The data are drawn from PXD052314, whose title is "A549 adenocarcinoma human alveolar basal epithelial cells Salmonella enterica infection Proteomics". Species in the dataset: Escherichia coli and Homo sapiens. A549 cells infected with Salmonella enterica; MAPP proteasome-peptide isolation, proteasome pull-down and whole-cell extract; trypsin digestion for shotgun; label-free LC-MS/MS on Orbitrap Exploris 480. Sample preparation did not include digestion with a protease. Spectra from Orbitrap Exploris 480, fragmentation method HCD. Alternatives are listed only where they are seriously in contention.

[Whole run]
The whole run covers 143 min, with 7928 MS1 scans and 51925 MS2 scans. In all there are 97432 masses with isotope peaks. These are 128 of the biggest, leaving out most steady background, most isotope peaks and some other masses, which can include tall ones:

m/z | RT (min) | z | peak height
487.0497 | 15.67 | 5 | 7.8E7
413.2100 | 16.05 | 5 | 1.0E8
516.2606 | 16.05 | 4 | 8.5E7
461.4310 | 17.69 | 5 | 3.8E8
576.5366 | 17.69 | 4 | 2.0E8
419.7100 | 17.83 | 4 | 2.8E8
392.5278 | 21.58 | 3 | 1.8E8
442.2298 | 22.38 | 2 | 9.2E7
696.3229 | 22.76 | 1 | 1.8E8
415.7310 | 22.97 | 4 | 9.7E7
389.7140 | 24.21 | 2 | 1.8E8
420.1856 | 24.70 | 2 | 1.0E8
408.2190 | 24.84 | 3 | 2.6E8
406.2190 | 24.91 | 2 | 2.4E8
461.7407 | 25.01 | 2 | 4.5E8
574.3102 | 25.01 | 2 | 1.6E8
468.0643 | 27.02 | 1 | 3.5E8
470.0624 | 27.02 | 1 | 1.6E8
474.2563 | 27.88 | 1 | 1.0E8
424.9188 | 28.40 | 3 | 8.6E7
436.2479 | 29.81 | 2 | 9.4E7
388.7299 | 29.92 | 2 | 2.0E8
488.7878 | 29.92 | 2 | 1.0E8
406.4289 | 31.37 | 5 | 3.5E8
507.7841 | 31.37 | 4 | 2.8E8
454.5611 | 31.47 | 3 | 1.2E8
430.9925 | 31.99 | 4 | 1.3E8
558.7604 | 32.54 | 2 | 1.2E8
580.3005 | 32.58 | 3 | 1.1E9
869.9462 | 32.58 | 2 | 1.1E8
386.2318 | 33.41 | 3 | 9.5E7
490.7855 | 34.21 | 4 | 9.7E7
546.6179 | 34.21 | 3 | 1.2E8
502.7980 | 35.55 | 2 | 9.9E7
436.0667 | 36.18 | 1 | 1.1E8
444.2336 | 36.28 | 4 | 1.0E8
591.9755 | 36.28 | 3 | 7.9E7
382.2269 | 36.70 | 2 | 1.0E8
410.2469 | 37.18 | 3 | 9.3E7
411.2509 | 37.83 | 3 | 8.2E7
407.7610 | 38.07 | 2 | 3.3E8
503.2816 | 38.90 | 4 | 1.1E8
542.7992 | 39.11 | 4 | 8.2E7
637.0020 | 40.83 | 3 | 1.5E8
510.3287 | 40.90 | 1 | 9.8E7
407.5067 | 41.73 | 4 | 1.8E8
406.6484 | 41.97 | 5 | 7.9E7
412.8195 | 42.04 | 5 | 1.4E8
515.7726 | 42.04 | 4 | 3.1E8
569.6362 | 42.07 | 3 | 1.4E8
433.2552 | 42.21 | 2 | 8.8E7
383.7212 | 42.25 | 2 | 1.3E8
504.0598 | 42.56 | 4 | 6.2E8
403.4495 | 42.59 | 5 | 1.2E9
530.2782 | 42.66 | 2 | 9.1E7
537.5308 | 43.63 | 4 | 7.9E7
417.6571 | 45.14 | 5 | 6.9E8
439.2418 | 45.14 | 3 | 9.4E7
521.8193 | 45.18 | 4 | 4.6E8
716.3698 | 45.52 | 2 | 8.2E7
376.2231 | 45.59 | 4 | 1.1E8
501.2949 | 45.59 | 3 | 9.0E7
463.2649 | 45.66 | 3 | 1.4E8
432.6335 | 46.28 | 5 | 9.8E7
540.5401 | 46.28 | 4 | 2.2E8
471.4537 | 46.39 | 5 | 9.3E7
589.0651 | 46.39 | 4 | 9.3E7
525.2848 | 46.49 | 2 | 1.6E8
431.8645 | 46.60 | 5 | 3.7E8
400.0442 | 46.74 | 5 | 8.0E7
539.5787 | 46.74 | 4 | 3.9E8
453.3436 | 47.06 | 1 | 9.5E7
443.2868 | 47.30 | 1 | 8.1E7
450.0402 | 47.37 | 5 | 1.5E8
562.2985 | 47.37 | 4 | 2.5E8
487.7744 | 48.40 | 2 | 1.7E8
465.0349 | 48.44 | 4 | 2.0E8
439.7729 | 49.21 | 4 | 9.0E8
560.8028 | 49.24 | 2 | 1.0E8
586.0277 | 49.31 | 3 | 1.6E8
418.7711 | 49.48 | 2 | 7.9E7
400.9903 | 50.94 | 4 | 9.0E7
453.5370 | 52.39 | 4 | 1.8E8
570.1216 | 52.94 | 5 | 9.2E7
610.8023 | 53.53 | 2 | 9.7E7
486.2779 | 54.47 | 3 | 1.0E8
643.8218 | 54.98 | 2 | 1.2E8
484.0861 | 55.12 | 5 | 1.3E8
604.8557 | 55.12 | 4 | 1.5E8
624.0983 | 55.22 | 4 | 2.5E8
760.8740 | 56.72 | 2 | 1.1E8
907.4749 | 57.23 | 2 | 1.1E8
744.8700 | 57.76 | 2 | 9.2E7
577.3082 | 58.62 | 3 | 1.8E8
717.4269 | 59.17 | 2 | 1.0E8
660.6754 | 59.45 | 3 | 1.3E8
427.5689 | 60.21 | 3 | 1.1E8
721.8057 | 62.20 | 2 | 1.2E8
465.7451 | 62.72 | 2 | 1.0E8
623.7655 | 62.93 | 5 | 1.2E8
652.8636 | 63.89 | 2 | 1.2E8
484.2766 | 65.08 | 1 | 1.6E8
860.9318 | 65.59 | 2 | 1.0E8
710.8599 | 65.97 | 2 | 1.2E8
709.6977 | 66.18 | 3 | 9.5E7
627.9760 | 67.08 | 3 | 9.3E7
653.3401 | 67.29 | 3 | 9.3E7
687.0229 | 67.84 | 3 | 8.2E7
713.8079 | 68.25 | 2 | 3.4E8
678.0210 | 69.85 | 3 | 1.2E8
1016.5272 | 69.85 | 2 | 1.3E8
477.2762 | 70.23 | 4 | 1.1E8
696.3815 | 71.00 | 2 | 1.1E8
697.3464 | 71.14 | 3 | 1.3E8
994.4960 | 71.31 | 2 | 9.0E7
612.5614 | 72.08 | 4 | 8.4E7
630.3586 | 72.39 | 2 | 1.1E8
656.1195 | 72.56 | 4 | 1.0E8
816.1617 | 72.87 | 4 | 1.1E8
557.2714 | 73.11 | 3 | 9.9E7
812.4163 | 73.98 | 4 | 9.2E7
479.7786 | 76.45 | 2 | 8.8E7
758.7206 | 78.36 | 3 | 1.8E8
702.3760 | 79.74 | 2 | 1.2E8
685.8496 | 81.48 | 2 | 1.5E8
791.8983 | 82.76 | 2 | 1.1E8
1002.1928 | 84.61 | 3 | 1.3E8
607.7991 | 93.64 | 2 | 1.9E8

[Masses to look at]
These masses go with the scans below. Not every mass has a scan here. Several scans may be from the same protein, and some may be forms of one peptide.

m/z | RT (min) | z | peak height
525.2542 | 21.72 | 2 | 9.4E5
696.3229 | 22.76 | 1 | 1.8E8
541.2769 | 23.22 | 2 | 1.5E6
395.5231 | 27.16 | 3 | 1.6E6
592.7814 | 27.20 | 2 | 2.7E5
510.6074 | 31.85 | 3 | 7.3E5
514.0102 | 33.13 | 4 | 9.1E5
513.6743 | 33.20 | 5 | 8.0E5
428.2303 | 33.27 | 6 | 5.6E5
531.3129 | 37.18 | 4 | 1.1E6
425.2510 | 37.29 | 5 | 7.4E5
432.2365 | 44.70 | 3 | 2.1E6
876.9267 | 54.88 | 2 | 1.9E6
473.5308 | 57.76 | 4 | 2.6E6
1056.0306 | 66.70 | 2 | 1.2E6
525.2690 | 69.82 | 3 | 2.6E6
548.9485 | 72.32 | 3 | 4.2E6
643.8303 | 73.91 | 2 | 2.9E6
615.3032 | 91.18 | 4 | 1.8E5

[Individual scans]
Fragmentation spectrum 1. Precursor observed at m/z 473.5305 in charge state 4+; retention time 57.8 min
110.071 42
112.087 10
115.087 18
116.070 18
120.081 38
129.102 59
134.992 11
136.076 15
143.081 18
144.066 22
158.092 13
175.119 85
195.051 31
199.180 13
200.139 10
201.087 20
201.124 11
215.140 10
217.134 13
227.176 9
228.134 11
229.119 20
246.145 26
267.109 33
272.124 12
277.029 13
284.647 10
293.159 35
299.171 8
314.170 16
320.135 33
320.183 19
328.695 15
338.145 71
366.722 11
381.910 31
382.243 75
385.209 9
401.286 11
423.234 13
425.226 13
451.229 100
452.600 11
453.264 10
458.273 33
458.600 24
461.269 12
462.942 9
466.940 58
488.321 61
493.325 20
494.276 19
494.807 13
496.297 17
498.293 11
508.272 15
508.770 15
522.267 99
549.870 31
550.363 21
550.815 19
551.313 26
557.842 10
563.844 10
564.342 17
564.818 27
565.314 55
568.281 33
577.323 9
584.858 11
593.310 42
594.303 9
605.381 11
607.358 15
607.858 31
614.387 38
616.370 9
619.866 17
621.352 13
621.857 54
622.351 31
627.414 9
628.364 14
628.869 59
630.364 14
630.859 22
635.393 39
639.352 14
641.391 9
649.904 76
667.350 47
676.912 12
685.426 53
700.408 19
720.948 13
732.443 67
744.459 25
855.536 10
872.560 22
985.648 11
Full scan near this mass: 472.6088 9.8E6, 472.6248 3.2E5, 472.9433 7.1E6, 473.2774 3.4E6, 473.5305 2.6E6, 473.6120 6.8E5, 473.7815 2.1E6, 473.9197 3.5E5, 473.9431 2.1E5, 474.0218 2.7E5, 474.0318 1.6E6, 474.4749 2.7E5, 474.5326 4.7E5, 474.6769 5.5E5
Leading candidate: HEALAAAELLKKEKINI
Confidence: very high
Peak annotations: imm(H) 110.07, y2-H2O 228.13, y2-NH3 229.12, y2 246.15, b2 267.11, internal AAE 272.12, internal EAL 314.17, b3-H2O 320.14, b3 338.15, internal EALA 385.21, a4 423.23, b4 451.23, y8^2 493.33, a5 494.28, b5 522.27, y9^2 549.87, b11-H2O^2 565.31, b6 593.31, y10-H2O^2 605.38, y10^2 614.39, y5 616.37, y11-NH3^2 641.39, y11^2 649.90, y12-NH3^2 676.91, y12^2 685.43, y13^2 720.95, y6 744.46, y7-NH3 855.54, y7 872.56, y8 985.65

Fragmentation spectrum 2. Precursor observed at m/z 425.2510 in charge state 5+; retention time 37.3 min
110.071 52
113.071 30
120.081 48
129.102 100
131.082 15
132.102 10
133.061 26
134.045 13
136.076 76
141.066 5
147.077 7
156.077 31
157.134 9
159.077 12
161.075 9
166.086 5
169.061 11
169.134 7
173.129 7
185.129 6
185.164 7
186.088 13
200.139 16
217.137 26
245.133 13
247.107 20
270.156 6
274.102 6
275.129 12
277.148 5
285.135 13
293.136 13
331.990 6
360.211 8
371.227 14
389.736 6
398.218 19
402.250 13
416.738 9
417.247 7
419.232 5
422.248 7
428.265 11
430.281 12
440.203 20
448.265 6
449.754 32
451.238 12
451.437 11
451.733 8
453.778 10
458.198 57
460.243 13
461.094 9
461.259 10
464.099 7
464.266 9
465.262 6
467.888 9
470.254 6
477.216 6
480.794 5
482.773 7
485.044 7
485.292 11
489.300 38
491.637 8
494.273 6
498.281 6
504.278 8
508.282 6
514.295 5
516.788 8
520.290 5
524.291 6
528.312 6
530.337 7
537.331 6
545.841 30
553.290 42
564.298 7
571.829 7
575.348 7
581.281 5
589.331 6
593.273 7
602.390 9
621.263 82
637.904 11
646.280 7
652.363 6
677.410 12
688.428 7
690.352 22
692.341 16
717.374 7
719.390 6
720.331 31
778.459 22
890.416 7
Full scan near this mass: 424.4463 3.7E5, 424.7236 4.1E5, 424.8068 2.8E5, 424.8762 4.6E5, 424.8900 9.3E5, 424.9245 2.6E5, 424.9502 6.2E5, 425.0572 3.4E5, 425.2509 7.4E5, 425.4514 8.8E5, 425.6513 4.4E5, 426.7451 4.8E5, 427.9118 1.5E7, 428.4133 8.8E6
Leading candidate: GQAKHQPTAIIAKTFKGRGI
Confidence: very high
Peak annotations: imm(H) 110.07, imm(F) 120.08, y1 132.10, b2-NH3 169.06, b2 186.09, y7^2 389.74, y4 402.25, b9-H2O^2 451.24, b9-NH3^2 451.73, y8^2 453.78, b9^2 460.24, internal QAKH 465.26, y9^2 489.30, y14^3 491.64, b10^2 516.79, y5 530.34, y10-NH3^2 537.33, y10^2 545.84, y11^2 602.39, y12^2 637.90, y6 677.41, y13^2 688.43, y7 778.46

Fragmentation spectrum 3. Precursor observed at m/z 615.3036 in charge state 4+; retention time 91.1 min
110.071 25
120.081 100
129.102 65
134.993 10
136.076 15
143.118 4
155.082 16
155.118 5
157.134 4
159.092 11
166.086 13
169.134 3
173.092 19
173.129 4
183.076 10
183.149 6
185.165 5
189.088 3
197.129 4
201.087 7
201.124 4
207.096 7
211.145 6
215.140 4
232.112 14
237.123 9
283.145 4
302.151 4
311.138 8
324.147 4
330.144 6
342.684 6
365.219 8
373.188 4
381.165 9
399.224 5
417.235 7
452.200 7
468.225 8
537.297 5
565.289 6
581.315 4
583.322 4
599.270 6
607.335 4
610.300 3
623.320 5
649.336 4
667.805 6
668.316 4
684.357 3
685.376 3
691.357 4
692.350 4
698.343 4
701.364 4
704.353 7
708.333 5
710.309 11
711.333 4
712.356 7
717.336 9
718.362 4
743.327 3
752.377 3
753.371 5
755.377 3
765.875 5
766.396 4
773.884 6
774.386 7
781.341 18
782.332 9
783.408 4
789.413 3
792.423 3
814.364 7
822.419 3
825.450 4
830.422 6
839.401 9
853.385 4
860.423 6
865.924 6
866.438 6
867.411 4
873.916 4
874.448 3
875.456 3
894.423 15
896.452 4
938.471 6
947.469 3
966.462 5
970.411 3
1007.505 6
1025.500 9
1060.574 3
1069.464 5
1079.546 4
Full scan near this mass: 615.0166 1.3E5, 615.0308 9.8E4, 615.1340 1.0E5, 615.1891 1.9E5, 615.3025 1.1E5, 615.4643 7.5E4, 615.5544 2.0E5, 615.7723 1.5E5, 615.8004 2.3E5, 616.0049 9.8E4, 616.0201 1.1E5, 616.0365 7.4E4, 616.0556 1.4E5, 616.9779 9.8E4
Leading candidate: EAFGWHAIIVDGHSVEELCKAF
Confidence: very high
Peak annotations: imm(H) 110.07, imm(F) 120.08, imm(W) 159.09, y1 166.09, a2 173.09, b2-H2O 183.08, b2 201.09, internal CK 232.11, y2 237.12, internal WH 324.15, b3-H2O 330.14, y3 365.22, internal GWH 381.17, y4 468.23, y5 581.32, y11^2 610.30, y17^3 623.32, y12^2 667.81, y6-H2O 692.35, y19^3 704.35, b13-H2O^2 708.33, b6-H2O 710.31, y13^2 717.34, y20^3 753.37, y14^2 773.88, y14^2 iso1 774.39, b7-H2O 781.34, y15^2 830.42, y7 839.40, b16-H2O^2 865.92, b8-H2O 894.42, y8 938.47, b9-H2O 1007.51, b9 1025.50

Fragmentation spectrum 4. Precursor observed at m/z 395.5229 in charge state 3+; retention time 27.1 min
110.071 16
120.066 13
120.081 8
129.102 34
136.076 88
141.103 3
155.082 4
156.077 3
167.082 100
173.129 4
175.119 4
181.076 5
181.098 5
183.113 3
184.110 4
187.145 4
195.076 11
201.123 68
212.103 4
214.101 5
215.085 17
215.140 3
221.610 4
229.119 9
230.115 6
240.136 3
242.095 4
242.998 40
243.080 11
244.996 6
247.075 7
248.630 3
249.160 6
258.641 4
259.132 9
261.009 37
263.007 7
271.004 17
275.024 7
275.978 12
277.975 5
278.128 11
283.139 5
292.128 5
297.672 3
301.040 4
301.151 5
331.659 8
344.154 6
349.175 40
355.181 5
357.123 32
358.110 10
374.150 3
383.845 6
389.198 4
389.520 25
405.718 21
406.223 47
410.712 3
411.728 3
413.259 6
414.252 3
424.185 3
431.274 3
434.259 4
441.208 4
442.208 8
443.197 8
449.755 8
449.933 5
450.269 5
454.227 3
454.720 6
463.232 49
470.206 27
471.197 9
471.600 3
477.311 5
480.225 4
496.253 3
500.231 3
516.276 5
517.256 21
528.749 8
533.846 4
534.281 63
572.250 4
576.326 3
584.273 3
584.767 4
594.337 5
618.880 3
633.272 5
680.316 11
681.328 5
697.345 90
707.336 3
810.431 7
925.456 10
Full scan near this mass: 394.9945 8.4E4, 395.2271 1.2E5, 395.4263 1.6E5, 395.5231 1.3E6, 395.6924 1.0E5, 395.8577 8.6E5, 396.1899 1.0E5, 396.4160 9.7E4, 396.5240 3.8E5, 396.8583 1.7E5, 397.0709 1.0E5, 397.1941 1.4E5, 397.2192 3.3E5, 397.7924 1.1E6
Leading candidate: QMDIYQKRC
Confidence: very high
Peak annotations: imm(Y) 136.08, internal DI-CO 201.12, internal DI 229.12, b2-H2O 242.10, b2-NH3 243.08, internal MD 247.08, y4-NH3^2 259.13, y2 278.13, internal YQ 292.13, y5^2 349.18, b3-H2O 357.12, b3-NH3 358.11, y3-NH3 389.20, precursor-H2O^3 389.52, y6^2 405.72, y3 406.22, internal QKR 413.26, y7-NH3^2 454.72, y7^2 463.23, b4-H2O 470.21, y4-NH3 517.26, y8^2 528.75, y4 534.28, internal YQKR 576.33, b5-H2O 633.27, y5-NH3 680.32, y5 697.35, y6 810.43, y7 925.46

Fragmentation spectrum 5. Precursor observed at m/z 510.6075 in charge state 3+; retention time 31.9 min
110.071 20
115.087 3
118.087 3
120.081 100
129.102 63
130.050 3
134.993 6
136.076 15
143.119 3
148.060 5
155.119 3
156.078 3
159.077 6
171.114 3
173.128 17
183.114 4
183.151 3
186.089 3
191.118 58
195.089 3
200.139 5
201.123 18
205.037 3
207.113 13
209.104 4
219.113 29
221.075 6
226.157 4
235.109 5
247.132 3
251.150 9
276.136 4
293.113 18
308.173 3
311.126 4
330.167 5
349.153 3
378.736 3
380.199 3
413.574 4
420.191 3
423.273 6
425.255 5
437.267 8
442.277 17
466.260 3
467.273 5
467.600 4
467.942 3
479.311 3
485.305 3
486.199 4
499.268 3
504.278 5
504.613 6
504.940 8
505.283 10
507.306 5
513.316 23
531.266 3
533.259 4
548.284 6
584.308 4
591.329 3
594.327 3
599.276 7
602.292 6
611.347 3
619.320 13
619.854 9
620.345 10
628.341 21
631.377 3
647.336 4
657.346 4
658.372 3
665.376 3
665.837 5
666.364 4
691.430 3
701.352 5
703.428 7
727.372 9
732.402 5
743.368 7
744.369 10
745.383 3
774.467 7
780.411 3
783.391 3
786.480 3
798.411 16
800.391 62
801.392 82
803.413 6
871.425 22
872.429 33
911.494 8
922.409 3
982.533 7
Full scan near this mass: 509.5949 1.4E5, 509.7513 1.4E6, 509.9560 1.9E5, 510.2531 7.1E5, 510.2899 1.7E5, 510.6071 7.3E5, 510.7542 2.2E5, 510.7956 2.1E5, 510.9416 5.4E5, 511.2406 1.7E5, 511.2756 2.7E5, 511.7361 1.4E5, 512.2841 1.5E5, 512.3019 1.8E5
Leading candidate: KAYGQALAKLGHASD
Confidence: very high
Peak annotations: imm(H) 110.07, imm(Y) 136.08, b2-NH3 183.11, b2 200.14, y2 221.08, y5 486.20, b5 548.28, y12^2 584.31, y6 599.28, b6-NH3 602.29, b12-NH3^2 611.35, b6 619.32, b12^2 619.85, y13^2 665.84, y14^2 701.35, y7 727.37, b7 732.40, y8 798.41, y9 911.49, y10 982.53
Likely interfering peptide: FAGDDAPRAV/2 at m/z 509.75, with y1 118.09, b2 219.11, b3 276.14, y4 442.28, y5 513.32, y6 628.34, y7 743.37, y8 800.39, y9 871.43

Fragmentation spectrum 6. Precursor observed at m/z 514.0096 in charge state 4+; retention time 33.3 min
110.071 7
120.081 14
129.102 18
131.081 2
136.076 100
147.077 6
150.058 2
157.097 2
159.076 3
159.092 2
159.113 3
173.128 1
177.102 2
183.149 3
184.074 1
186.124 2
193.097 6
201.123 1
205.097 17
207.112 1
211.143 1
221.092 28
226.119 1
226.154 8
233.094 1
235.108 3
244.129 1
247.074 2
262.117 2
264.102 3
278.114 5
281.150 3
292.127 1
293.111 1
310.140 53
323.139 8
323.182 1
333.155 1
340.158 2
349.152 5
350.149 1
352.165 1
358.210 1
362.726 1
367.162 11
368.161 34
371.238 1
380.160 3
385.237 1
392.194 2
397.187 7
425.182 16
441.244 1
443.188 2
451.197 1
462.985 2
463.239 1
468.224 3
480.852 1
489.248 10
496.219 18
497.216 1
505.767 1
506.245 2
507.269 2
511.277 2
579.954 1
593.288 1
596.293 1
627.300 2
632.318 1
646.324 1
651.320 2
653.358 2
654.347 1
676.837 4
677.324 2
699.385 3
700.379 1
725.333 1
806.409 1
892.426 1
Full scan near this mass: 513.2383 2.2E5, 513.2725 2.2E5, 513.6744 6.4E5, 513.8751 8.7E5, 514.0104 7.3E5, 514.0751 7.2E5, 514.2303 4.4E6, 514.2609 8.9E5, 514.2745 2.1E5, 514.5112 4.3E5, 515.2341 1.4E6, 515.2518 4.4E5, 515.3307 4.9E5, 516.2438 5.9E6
Leading candidate: TGVEDKESWHGKPLPKNM
Confidence: high
Peak annotations: imm(H) 110.07, a2 131.08, y1 150.06, b2 159.08, imm(W) 159.09, y2-NH3 247.07, y2 264.10, y3 392.19, y4 489.25, y9^2 511.28, y16^3 632.32, y17^3 651.32, y6 699.39

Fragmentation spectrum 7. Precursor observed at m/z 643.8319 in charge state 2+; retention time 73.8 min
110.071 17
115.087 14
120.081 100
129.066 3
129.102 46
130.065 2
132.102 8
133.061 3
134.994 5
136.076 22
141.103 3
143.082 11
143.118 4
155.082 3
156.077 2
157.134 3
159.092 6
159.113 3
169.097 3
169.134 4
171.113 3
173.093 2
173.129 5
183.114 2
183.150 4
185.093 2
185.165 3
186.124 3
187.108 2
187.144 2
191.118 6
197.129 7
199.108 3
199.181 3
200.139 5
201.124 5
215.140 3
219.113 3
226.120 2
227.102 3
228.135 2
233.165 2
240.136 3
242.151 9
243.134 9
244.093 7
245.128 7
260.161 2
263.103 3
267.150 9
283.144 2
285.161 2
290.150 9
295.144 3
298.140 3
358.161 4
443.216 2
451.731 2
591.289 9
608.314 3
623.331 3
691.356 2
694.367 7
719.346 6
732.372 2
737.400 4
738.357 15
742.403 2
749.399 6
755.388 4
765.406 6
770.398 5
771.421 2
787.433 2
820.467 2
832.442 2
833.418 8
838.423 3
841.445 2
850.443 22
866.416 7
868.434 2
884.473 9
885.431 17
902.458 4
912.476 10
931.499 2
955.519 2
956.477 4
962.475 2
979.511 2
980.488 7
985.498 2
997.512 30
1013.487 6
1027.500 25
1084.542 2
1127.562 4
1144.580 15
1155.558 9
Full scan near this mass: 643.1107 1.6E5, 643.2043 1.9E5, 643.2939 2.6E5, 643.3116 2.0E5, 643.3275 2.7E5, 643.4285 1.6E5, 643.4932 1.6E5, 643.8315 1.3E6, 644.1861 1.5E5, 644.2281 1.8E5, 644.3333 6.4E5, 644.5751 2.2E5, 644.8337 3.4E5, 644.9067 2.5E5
Leading candidate: AAFFTRAFDQI
Confidence: very high
Peak annotations: a2 115.09, imm(F) 120.08, y1 132.10, b2 143.08, internal AF-CO 191.12, internal AF 219.11, y2-H2O 242.15, y2-NH3 243.13, internal DQ 244.09, y2 260.16, internal FD 263.10, internal FF-CO 267.15, b3 290.15, internal FF 295.14, y3-NH3 358.16, y10^2 608.31, b6 694.37, y6-NH3 732.37, y6 749.40, b7 765.41, y7-NH3 833.42, y7 850.44, a8 884.47, b8 912.48, y8-NH3 980.49, y8 997.51, b9 1027.50, y9-NH3 1127.56, y9 1144.58, b10 1155.56

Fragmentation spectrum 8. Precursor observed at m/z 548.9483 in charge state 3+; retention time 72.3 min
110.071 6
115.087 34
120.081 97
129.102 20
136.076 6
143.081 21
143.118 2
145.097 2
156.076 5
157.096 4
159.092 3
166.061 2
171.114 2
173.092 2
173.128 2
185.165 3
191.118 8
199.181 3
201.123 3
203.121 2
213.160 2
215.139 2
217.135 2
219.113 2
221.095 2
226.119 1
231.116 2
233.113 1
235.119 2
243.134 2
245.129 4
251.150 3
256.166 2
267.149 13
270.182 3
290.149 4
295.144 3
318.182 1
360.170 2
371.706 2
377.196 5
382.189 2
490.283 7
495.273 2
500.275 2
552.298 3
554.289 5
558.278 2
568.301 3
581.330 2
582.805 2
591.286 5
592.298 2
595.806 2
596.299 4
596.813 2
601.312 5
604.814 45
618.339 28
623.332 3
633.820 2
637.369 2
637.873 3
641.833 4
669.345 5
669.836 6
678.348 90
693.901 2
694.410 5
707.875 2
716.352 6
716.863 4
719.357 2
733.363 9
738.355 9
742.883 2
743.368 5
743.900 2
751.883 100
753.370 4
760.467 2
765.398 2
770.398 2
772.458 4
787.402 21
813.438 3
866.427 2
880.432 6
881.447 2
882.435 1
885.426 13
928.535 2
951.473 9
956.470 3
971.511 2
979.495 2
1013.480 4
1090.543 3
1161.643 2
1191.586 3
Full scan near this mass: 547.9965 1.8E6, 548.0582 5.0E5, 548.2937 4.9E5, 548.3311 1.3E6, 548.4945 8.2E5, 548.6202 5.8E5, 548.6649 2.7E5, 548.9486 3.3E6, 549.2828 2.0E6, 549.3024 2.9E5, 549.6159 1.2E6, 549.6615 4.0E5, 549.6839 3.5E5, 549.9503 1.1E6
Relative to scan 7, the neutral mass is about 358.17 Da heavier. Shared peaks include that scan's b2, b3 and b7. Shifted by that mass, divided by the ion's charge: that scan's y1 to 490.28 (y4 here), y2 to 618.34 (y5 here), y10^2 to 787.40 (y13^2 here).
Leading candidate: AAFFTRAFDQIRMA
Confidence: very high
Peak annotations: a2 115.09, imm(F) 120.08, b2 143.08, internal AF-CO 191.12, internal AF 219.11, y2 221.10, internal FF-CO 267.15, b3 290.15, internal FF 295.14, y3-NH3 360.17, y3 377.20, y4 490.28, y9^2 554.29, y10-H2O^2 595.81, y10-NH3^2 596.30, y5-NH3 601.31, y10^2 604.81, y5 618.34, y11-H2O^2 669.35, y11-NH3^2 669.84, y11^2 678.35, y6 733.36, y12-H2O^2 742.88, y12-NH3^2 743.37, y12^2 751.88, b7 765.40, y13^2 787.40, y7 880.43, y8 951.47, y9-NH3 1090.54, y10-NH3 1191.59

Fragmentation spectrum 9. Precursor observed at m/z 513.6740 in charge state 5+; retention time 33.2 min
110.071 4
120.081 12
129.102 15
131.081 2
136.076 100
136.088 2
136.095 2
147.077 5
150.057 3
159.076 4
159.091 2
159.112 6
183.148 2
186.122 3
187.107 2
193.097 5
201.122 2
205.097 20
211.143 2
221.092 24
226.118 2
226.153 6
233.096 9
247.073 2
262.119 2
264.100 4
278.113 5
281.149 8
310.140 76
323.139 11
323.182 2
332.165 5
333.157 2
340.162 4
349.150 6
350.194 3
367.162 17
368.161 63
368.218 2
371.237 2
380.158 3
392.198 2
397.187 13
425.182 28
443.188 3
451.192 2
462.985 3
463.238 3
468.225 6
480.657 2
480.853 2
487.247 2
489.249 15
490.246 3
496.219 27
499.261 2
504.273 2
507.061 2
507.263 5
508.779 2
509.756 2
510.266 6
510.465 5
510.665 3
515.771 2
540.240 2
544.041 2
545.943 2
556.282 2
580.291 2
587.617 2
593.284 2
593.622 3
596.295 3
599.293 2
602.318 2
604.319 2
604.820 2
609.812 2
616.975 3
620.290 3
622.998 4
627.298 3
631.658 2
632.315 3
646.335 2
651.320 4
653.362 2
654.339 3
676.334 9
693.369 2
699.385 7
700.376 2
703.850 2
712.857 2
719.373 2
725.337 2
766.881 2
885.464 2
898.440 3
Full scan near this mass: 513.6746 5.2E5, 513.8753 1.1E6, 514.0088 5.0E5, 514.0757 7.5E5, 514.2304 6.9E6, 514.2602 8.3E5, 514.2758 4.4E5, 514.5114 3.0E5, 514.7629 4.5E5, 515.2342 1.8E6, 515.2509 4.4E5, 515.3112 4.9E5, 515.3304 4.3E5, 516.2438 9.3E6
Relative to scan 6, this peptide measures about 511.32 Da heavier. Shared peaks include that scan's y1, y2, y3, y4, y6, y16^3 and y17^3.
Leading candidate: KGRGITGVEDKESWHGKPLPKNM
Confidence: high
Peak annotations: imm(H) 110.07, y1 150.06, imm(W) 159.09, b2 186.12, y2-NH3 247.07, y2 264.10, y6^2 350.19, y3 392.20, y4 489.25, b10^2 507.26, precursor-NH3^5 510.27, precursor-NH3^5 iso1 510.47, precursor-NH3^5 iso2 510.67, y14^3 556.28, y15^3 599.29, y5 602.32, y10^2 604.32, y10^2 iso1 604.82, y16^3 632.32, y17^3 651.32, b7-NH3 653.36, y6 699.39, y12-NH3^2 703.85, y15^2 898.44

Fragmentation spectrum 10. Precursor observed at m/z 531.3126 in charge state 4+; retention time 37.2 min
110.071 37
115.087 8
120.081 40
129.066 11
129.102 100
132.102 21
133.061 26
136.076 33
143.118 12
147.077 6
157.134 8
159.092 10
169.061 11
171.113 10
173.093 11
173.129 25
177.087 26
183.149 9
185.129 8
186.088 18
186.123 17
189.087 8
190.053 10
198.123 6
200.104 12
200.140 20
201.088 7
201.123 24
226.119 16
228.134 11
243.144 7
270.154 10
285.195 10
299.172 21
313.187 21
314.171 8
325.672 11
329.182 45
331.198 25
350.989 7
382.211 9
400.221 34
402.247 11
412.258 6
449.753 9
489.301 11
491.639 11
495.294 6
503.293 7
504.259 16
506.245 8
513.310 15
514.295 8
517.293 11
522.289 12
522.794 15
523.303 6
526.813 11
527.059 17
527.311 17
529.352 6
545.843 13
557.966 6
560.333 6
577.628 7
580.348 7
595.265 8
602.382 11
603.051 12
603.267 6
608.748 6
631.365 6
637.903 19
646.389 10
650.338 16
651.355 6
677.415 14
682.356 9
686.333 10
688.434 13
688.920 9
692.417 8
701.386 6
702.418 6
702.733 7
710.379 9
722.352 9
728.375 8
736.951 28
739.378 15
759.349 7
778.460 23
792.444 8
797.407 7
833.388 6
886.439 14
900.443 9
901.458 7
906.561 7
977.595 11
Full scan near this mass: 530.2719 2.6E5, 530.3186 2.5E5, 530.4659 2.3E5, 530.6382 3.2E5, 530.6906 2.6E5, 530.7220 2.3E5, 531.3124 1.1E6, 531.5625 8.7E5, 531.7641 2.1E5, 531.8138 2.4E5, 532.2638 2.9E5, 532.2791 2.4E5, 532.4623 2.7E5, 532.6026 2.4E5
The same neutral mass as scan 2, in a different charge state and at about the same time. The peaks in common include scan 2's y6, y7, y9^2, y10^2, y11^2, y12^2, y13^2 and y14^3.
Leading candidate: GQAKHQPTAIIAKTFKGRGI
Confidence: very high
Peak annotations: imm(H) 110.07, imm(F) 120.08, y1 132.10, b2-NH3 169.06, y2-H2O 171.11, b2 186.09, b6^2 325.67, y4 402.25, y9^2 489.30, y14^3 491.64, y5-NH3 513.31, precursor-H2O^4 526.81, precursor-NH3^4 527.06, precursor-NH3^4 iso1 527.31, y10^2 545.84, y11^2 602.38, y12^2 637.90, y18^3 646.39, b6 650.34, y6 677.42, y13^2 688.43, y14^2 736.95, y7 778.46, b9-H2O 901.46, y8 906.56, y9 977.60

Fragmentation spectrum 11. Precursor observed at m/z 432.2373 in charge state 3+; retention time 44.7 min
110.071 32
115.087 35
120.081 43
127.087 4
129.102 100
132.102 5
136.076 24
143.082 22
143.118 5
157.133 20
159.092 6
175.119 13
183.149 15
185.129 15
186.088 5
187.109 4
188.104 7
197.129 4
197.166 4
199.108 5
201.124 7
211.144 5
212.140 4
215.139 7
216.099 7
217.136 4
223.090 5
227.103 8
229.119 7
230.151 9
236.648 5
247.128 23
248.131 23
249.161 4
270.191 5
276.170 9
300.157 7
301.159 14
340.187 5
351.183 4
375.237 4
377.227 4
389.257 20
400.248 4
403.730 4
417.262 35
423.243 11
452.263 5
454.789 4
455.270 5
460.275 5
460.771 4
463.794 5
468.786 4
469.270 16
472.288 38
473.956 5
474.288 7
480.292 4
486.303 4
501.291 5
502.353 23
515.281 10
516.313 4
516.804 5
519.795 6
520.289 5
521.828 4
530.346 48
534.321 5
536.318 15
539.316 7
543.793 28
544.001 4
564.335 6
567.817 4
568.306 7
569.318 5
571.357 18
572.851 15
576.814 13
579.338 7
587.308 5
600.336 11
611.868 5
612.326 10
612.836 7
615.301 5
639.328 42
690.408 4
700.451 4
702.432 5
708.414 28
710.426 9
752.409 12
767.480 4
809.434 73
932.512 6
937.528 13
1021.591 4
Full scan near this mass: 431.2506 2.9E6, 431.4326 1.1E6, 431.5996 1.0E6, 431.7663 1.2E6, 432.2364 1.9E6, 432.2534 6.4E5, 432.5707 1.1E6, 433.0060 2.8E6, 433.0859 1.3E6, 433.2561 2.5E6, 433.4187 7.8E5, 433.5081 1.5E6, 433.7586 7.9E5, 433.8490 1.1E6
Leading candidate: AANTKGICFIRT
Confidence: very high
Peak annotations: a2 115.09, imm(F) 120.08, b2 143.08, y2 276.17, y3 389.26, y8^2 469.27, y9^2 519.80, y4 536.32, y10-H2O^2 567.82, y10-NH3^2 568.31, y10^2 576.81, y11^2 612.33, y5 639.33, y6 752.41, y7 809.43, y8 937.53
Likely interfering peptide: RIFILGPSHHVPLSR/4 at m/z 433.01, with y1 175.12, b2 270.19, y3 375.24, b3 417.26, y4 472.29, b4 530.35, y5 571.36, b6 700.45, y6 708.41, y8 932.51, b9 1021.59

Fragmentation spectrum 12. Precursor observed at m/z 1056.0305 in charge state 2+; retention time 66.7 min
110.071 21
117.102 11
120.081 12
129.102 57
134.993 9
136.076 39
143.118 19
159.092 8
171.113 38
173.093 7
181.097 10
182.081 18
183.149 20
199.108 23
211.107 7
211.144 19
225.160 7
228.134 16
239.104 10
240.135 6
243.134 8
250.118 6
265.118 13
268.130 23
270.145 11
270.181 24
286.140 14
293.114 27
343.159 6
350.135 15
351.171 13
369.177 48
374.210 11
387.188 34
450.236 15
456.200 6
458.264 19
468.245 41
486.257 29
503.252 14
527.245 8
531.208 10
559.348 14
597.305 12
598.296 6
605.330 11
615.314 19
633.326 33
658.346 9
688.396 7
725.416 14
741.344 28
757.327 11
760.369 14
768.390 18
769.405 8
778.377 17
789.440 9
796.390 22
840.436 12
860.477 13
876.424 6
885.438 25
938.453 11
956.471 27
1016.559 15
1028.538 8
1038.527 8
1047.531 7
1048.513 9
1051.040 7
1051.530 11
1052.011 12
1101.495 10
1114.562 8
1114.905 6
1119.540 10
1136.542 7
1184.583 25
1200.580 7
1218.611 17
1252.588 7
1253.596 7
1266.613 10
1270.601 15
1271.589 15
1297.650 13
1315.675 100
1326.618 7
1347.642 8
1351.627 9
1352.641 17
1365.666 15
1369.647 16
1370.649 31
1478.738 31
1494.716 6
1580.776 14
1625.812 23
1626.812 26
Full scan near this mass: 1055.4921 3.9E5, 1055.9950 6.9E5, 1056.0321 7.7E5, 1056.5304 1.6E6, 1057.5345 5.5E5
Leading candidate: PTSTVFYPSDGVATEKAVEL
Confidence: very high
Peak annotations: imm(F) 120.08, imm(Y) 136.08, a2 171.11, internal AT 173.09, b2-H2O 181.10, b2 199.11, internal GVA 228.13, y2-H2O 243.13, b3-H2O 268.13, b3 286.14, internal DGVA 343.16, b4-H2O 369.18, b4 387.19, a5 458.26, b5-H2O 468.25, b5 486.26, internal PSDGVA 527.25, y5 559.35, a6 605.33, b6-H2O 615.31, b6 633.33, y13^2 658.35, y6 688.40, a7 768.39, b7-H2O 778.38, y7 789.44, b7 796.39, y8 860.48, b17^2 876.42, y10 1016.56, precursor-NH3^2 1047.53, y11-NH3 1114.56, y12 1218.61, y13 1315.68, y14 1478.74, y15 1625.81, y15 iso1 1626.81
Likely interfering peptide: GIVMDSGDGVTHTVPIYEGY/2 at m/z 1055.49, with y1 182.08, y2 239.10, b3 270.18, y4 531.21, y6 741.34, b14 1369.65

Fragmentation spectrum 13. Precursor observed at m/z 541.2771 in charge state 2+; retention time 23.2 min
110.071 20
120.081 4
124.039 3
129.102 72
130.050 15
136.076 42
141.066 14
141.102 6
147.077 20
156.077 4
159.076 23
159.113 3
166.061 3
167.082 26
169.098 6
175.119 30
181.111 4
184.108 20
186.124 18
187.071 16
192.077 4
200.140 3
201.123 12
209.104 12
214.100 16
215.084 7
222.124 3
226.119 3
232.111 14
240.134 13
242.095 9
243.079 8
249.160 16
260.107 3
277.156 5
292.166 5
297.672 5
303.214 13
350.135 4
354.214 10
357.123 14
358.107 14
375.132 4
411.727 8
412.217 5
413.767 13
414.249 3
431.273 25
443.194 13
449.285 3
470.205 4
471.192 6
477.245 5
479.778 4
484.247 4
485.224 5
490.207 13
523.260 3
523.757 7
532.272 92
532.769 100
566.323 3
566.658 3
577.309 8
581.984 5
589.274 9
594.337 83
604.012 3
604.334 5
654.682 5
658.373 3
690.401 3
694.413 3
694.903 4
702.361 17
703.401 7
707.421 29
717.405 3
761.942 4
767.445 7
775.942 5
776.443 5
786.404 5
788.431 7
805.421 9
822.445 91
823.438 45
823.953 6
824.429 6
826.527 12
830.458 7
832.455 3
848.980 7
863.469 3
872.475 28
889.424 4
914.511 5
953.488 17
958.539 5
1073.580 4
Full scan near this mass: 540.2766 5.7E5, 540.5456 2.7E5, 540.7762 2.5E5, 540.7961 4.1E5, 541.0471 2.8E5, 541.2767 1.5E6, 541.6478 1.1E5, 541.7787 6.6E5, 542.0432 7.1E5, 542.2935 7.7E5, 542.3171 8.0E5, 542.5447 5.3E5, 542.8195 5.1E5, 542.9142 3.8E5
Against scan 4, the neutral mass is about 103.01 Da lighter. Shifted by that mass, divided by the ion's charge: that scan's y2 to 175.12 (y1 here), y3 to 303.21 (y2 here), y4 to 431.27 (y3 here), y5 to 594.34 (y4 here), y5^2 to 297.67 (y4^2 here).
Leading candidate: QMDIYQKR
Confidence: very high
Peak annotations: imm(Y) 136.08, y1 175.12, a2 232.11, b2-H2O 242.10, b2-NH3 243.08, internal IY-CO 249.16, b2 260.11, internal IY 277.16, y4^2 297.67, y2 303.21, y5^2 354.21, b3-H2O 357.12, b3-NH3 358.11, b3 375.13, y6^2 411.73, y3-NH3 414.25, y3 431.27, b4-H2O 470.21, b4-NH3 471.19, y7^2 477.25, precursor-H2O^2 532.27, precursor-NH3^2 532.77, y4-NH3 577.31, y4 594.34, y5 707.42, y6-NH3 805.42, y6 822.45, b7-H2O 889.42, y7 953.49

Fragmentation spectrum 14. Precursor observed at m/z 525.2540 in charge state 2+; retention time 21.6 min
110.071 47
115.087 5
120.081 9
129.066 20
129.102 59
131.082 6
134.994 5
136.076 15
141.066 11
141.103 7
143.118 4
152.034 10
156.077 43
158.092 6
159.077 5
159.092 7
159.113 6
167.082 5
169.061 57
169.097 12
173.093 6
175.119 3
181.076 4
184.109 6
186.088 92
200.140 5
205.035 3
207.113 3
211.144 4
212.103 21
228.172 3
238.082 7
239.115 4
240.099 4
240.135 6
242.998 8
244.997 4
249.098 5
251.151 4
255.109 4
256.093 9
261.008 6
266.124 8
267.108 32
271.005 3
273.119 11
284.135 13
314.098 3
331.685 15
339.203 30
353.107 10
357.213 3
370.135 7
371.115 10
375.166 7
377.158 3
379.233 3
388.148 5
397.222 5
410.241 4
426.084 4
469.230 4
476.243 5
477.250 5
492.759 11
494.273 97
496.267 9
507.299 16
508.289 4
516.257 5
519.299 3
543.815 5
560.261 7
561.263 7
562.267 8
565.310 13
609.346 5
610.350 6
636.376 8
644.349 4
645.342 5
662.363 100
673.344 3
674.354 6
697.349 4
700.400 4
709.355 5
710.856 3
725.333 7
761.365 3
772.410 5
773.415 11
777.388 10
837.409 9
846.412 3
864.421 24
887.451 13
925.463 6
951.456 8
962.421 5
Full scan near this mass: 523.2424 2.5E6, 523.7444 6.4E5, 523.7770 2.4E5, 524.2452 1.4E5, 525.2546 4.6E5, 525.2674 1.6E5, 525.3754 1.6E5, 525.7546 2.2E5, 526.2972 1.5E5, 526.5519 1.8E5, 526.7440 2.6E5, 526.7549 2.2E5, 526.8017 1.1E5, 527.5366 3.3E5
Leading candidate: GQSDPAPLQH
Confidence: very high
Peak annotations: imm(H) 110.07, internal PA-CO 141.10, y1 156.08, a2 158.09, b2-NH3 169.06, internal PA 169.10, b2 186.09, internal PL 211.14, b3-H2O 255.11, b3-NH3 256.09, y2-H2O 266.12, y2-NH3 267.11, b3 273.12, y2 284.14, y6^2 331.69, internal PLQ 339.20, b4-H2O 370.14, internal PAPL 379.23, b4 388.15, y3 397.22, internal APLQ 410.24, y4-NH3 477.25, y4 494.27, y5 565.31, y6-NH3 645.34, y6 662.36, y7 777.39, y8-H2O 846.41, y8 864.42

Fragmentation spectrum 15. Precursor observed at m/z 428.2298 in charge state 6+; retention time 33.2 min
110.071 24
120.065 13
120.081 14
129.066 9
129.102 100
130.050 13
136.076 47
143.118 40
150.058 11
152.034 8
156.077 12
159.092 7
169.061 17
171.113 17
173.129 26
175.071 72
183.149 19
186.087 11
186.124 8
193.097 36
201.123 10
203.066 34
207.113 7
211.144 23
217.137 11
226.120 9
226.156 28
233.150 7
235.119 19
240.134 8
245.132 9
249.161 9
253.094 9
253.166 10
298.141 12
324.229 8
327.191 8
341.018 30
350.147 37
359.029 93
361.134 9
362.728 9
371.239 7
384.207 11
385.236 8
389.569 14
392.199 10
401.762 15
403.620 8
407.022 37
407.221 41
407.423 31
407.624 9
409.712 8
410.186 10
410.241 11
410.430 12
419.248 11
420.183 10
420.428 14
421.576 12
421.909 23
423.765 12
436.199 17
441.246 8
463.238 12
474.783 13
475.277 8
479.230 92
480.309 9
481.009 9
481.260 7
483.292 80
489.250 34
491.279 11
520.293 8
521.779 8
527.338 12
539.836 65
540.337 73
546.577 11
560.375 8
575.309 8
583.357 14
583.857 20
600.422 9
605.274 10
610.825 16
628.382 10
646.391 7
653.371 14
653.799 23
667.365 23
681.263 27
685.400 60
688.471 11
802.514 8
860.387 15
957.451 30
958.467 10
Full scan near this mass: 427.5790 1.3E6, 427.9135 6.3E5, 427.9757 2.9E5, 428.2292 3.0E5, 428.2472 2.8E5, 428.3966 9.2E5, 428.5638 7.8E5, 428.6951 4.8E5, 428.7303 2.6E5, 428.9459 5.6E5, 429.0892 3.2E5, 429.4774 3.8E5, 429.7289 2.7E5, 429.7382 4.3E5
The same neutral mass as scan 9, in a different charge state and at about the same time. The peaks in common include scan 9's b2, y1, y3 and y4.
Leading candidate: KGRGITGVEDKESWHGKPLPKNM
Confidence: low
Peak annotations: imm(H) 110.07, y1 150.06, imm(W) 159.09, b2 186.12, y4^2 245.13, b7-NH3^2 327.19, b8^2 385.24, y3 392.20, b9-NH3^2 441.25, y4 489.25, b7-NH3 653.37

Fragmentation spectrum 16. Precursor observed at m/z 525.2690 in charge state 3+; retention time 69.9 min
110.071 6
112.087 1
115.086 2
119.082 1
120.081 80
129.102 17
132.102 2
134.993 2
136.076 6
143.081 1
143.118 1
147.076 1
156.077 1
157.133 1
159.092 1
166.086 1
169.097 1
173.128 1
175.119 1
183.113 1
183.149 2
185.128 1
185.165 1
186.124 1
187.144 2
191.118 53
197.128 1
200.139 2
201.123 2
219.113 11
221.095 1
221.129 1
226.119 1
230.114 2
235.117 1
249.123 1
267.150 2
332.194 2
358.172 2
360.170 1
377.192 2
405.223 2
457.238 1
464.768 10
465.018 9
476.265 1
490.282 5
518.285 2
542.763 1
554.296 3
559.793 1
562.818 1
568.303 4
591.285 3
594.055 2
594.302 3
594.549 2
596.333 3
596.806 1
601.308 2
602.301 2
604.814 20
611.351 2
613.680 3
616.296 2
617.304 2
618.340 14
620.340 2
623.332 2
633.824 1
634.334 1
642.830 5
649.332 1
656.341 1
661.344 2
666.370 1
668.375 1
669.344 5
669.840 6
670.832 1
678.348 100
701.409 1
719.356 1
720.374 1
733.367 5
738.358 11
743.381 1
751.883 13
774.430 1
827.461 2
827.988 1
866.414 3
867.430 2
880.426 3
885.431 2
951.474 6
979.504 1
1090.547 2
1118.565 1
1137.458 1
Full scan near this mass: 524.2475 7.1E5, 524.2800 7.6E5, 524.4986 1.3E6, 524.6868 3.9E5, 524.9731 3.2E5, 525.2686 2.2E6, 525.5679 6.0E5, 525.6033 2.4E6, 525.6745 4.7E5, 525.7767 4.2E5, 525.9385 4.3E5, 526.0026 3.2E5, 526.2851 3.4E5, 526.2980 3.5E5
Relative to scan 8, the neutral mass is about 71.04 Da lighter. The peaks in common include scan 8's y4, y5, y6, y8, y9^2, y10^2, y11^2 and y12^2. Shifted by that mass: that scan's b3 to 219.11 (b2 here).
Leading candidate: AFFTRAFDQIRMA
Confidence: very high
Peak annotations: imm(R-NH3) 112.09, imm(F) 120.08, a2 191.12, b2 219.11, y2 221.10, internal FT-CO 221.13, internal FT 249.12, y3-NH3 360.17, y3 377.19, internal FTR 405.22, internal FTRA 476.27, y4 490.28, b9^2 542.76, y9^2 554.30, y5-NH3 601.31, y10^2 604.81, y5 618.34, b5 623.33, y11-H2O^2 669.34, y11-NH3^2 669.84, y11^2 678.35, y6 733.37, y12^2 751.88, y8 951.47, y9-NH3 1090.55

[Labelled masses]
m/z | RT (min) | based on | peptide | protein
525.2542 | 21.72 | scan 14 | GQSDPAPLQH | TKT
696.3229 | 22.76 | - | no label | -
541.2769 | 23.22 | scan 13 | QMDIYQKR | TKT
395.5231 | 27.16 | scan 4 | QMDIYQKRC | TKT
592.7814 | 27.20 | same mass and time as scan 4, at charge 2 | QMDIYQKRC | TKT
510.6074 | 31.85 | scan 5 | KAYGQALAKLGHASD | TKT
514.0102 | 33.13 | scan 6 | TGVEDKESWHGKPLPKNM | TKT
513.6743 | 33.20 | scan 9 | KGRGITGVEDKESWHGKPLPKNM | TKT
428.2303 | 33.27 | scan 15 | KGRGITGVEDKESWHGKPLPKNM (uncertain) | TKT, if the peptide is right
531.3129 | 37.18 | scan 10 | GQAKHQPTAIIAKTFKGRGI | TKT
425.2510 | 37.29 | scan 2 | GQAKHQPTAIIAKTFKGRGI | TKT
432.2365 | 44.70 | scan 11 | AANTKGICFIRT | TKT
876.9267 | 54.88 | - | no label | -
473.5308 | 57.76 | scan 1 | HEALAAAELLKKEKINI | TKT
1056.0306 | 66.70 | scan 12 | PTSTVFYPSDGVATEKAVEL | TKT
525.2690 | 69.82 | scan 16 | AFFTRAFDQIRMA | TKT
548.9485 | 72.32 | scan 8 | AAFFTRAFDQIRMA | TKT
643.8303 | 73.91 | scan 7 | AAFFTRAFDQI | TKT (or a close relative)
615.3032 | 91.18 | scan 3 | EAFGWHAIIVDGHSVEELCKAF | TKT

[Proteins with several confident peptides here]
- Scans 1, 2, 3, 4, 5, 6, 7, 8, 9, 10, 11, 12, 13, 14 and 16: 14 peptides of Transketolase (TKT, P29401). These scans cover residues 188-266, 319-333, 390-403, 441-472 and 513-529 of its 623 residues. 1 of the peptides could also come from a close relative. Scan 15 may belong here too.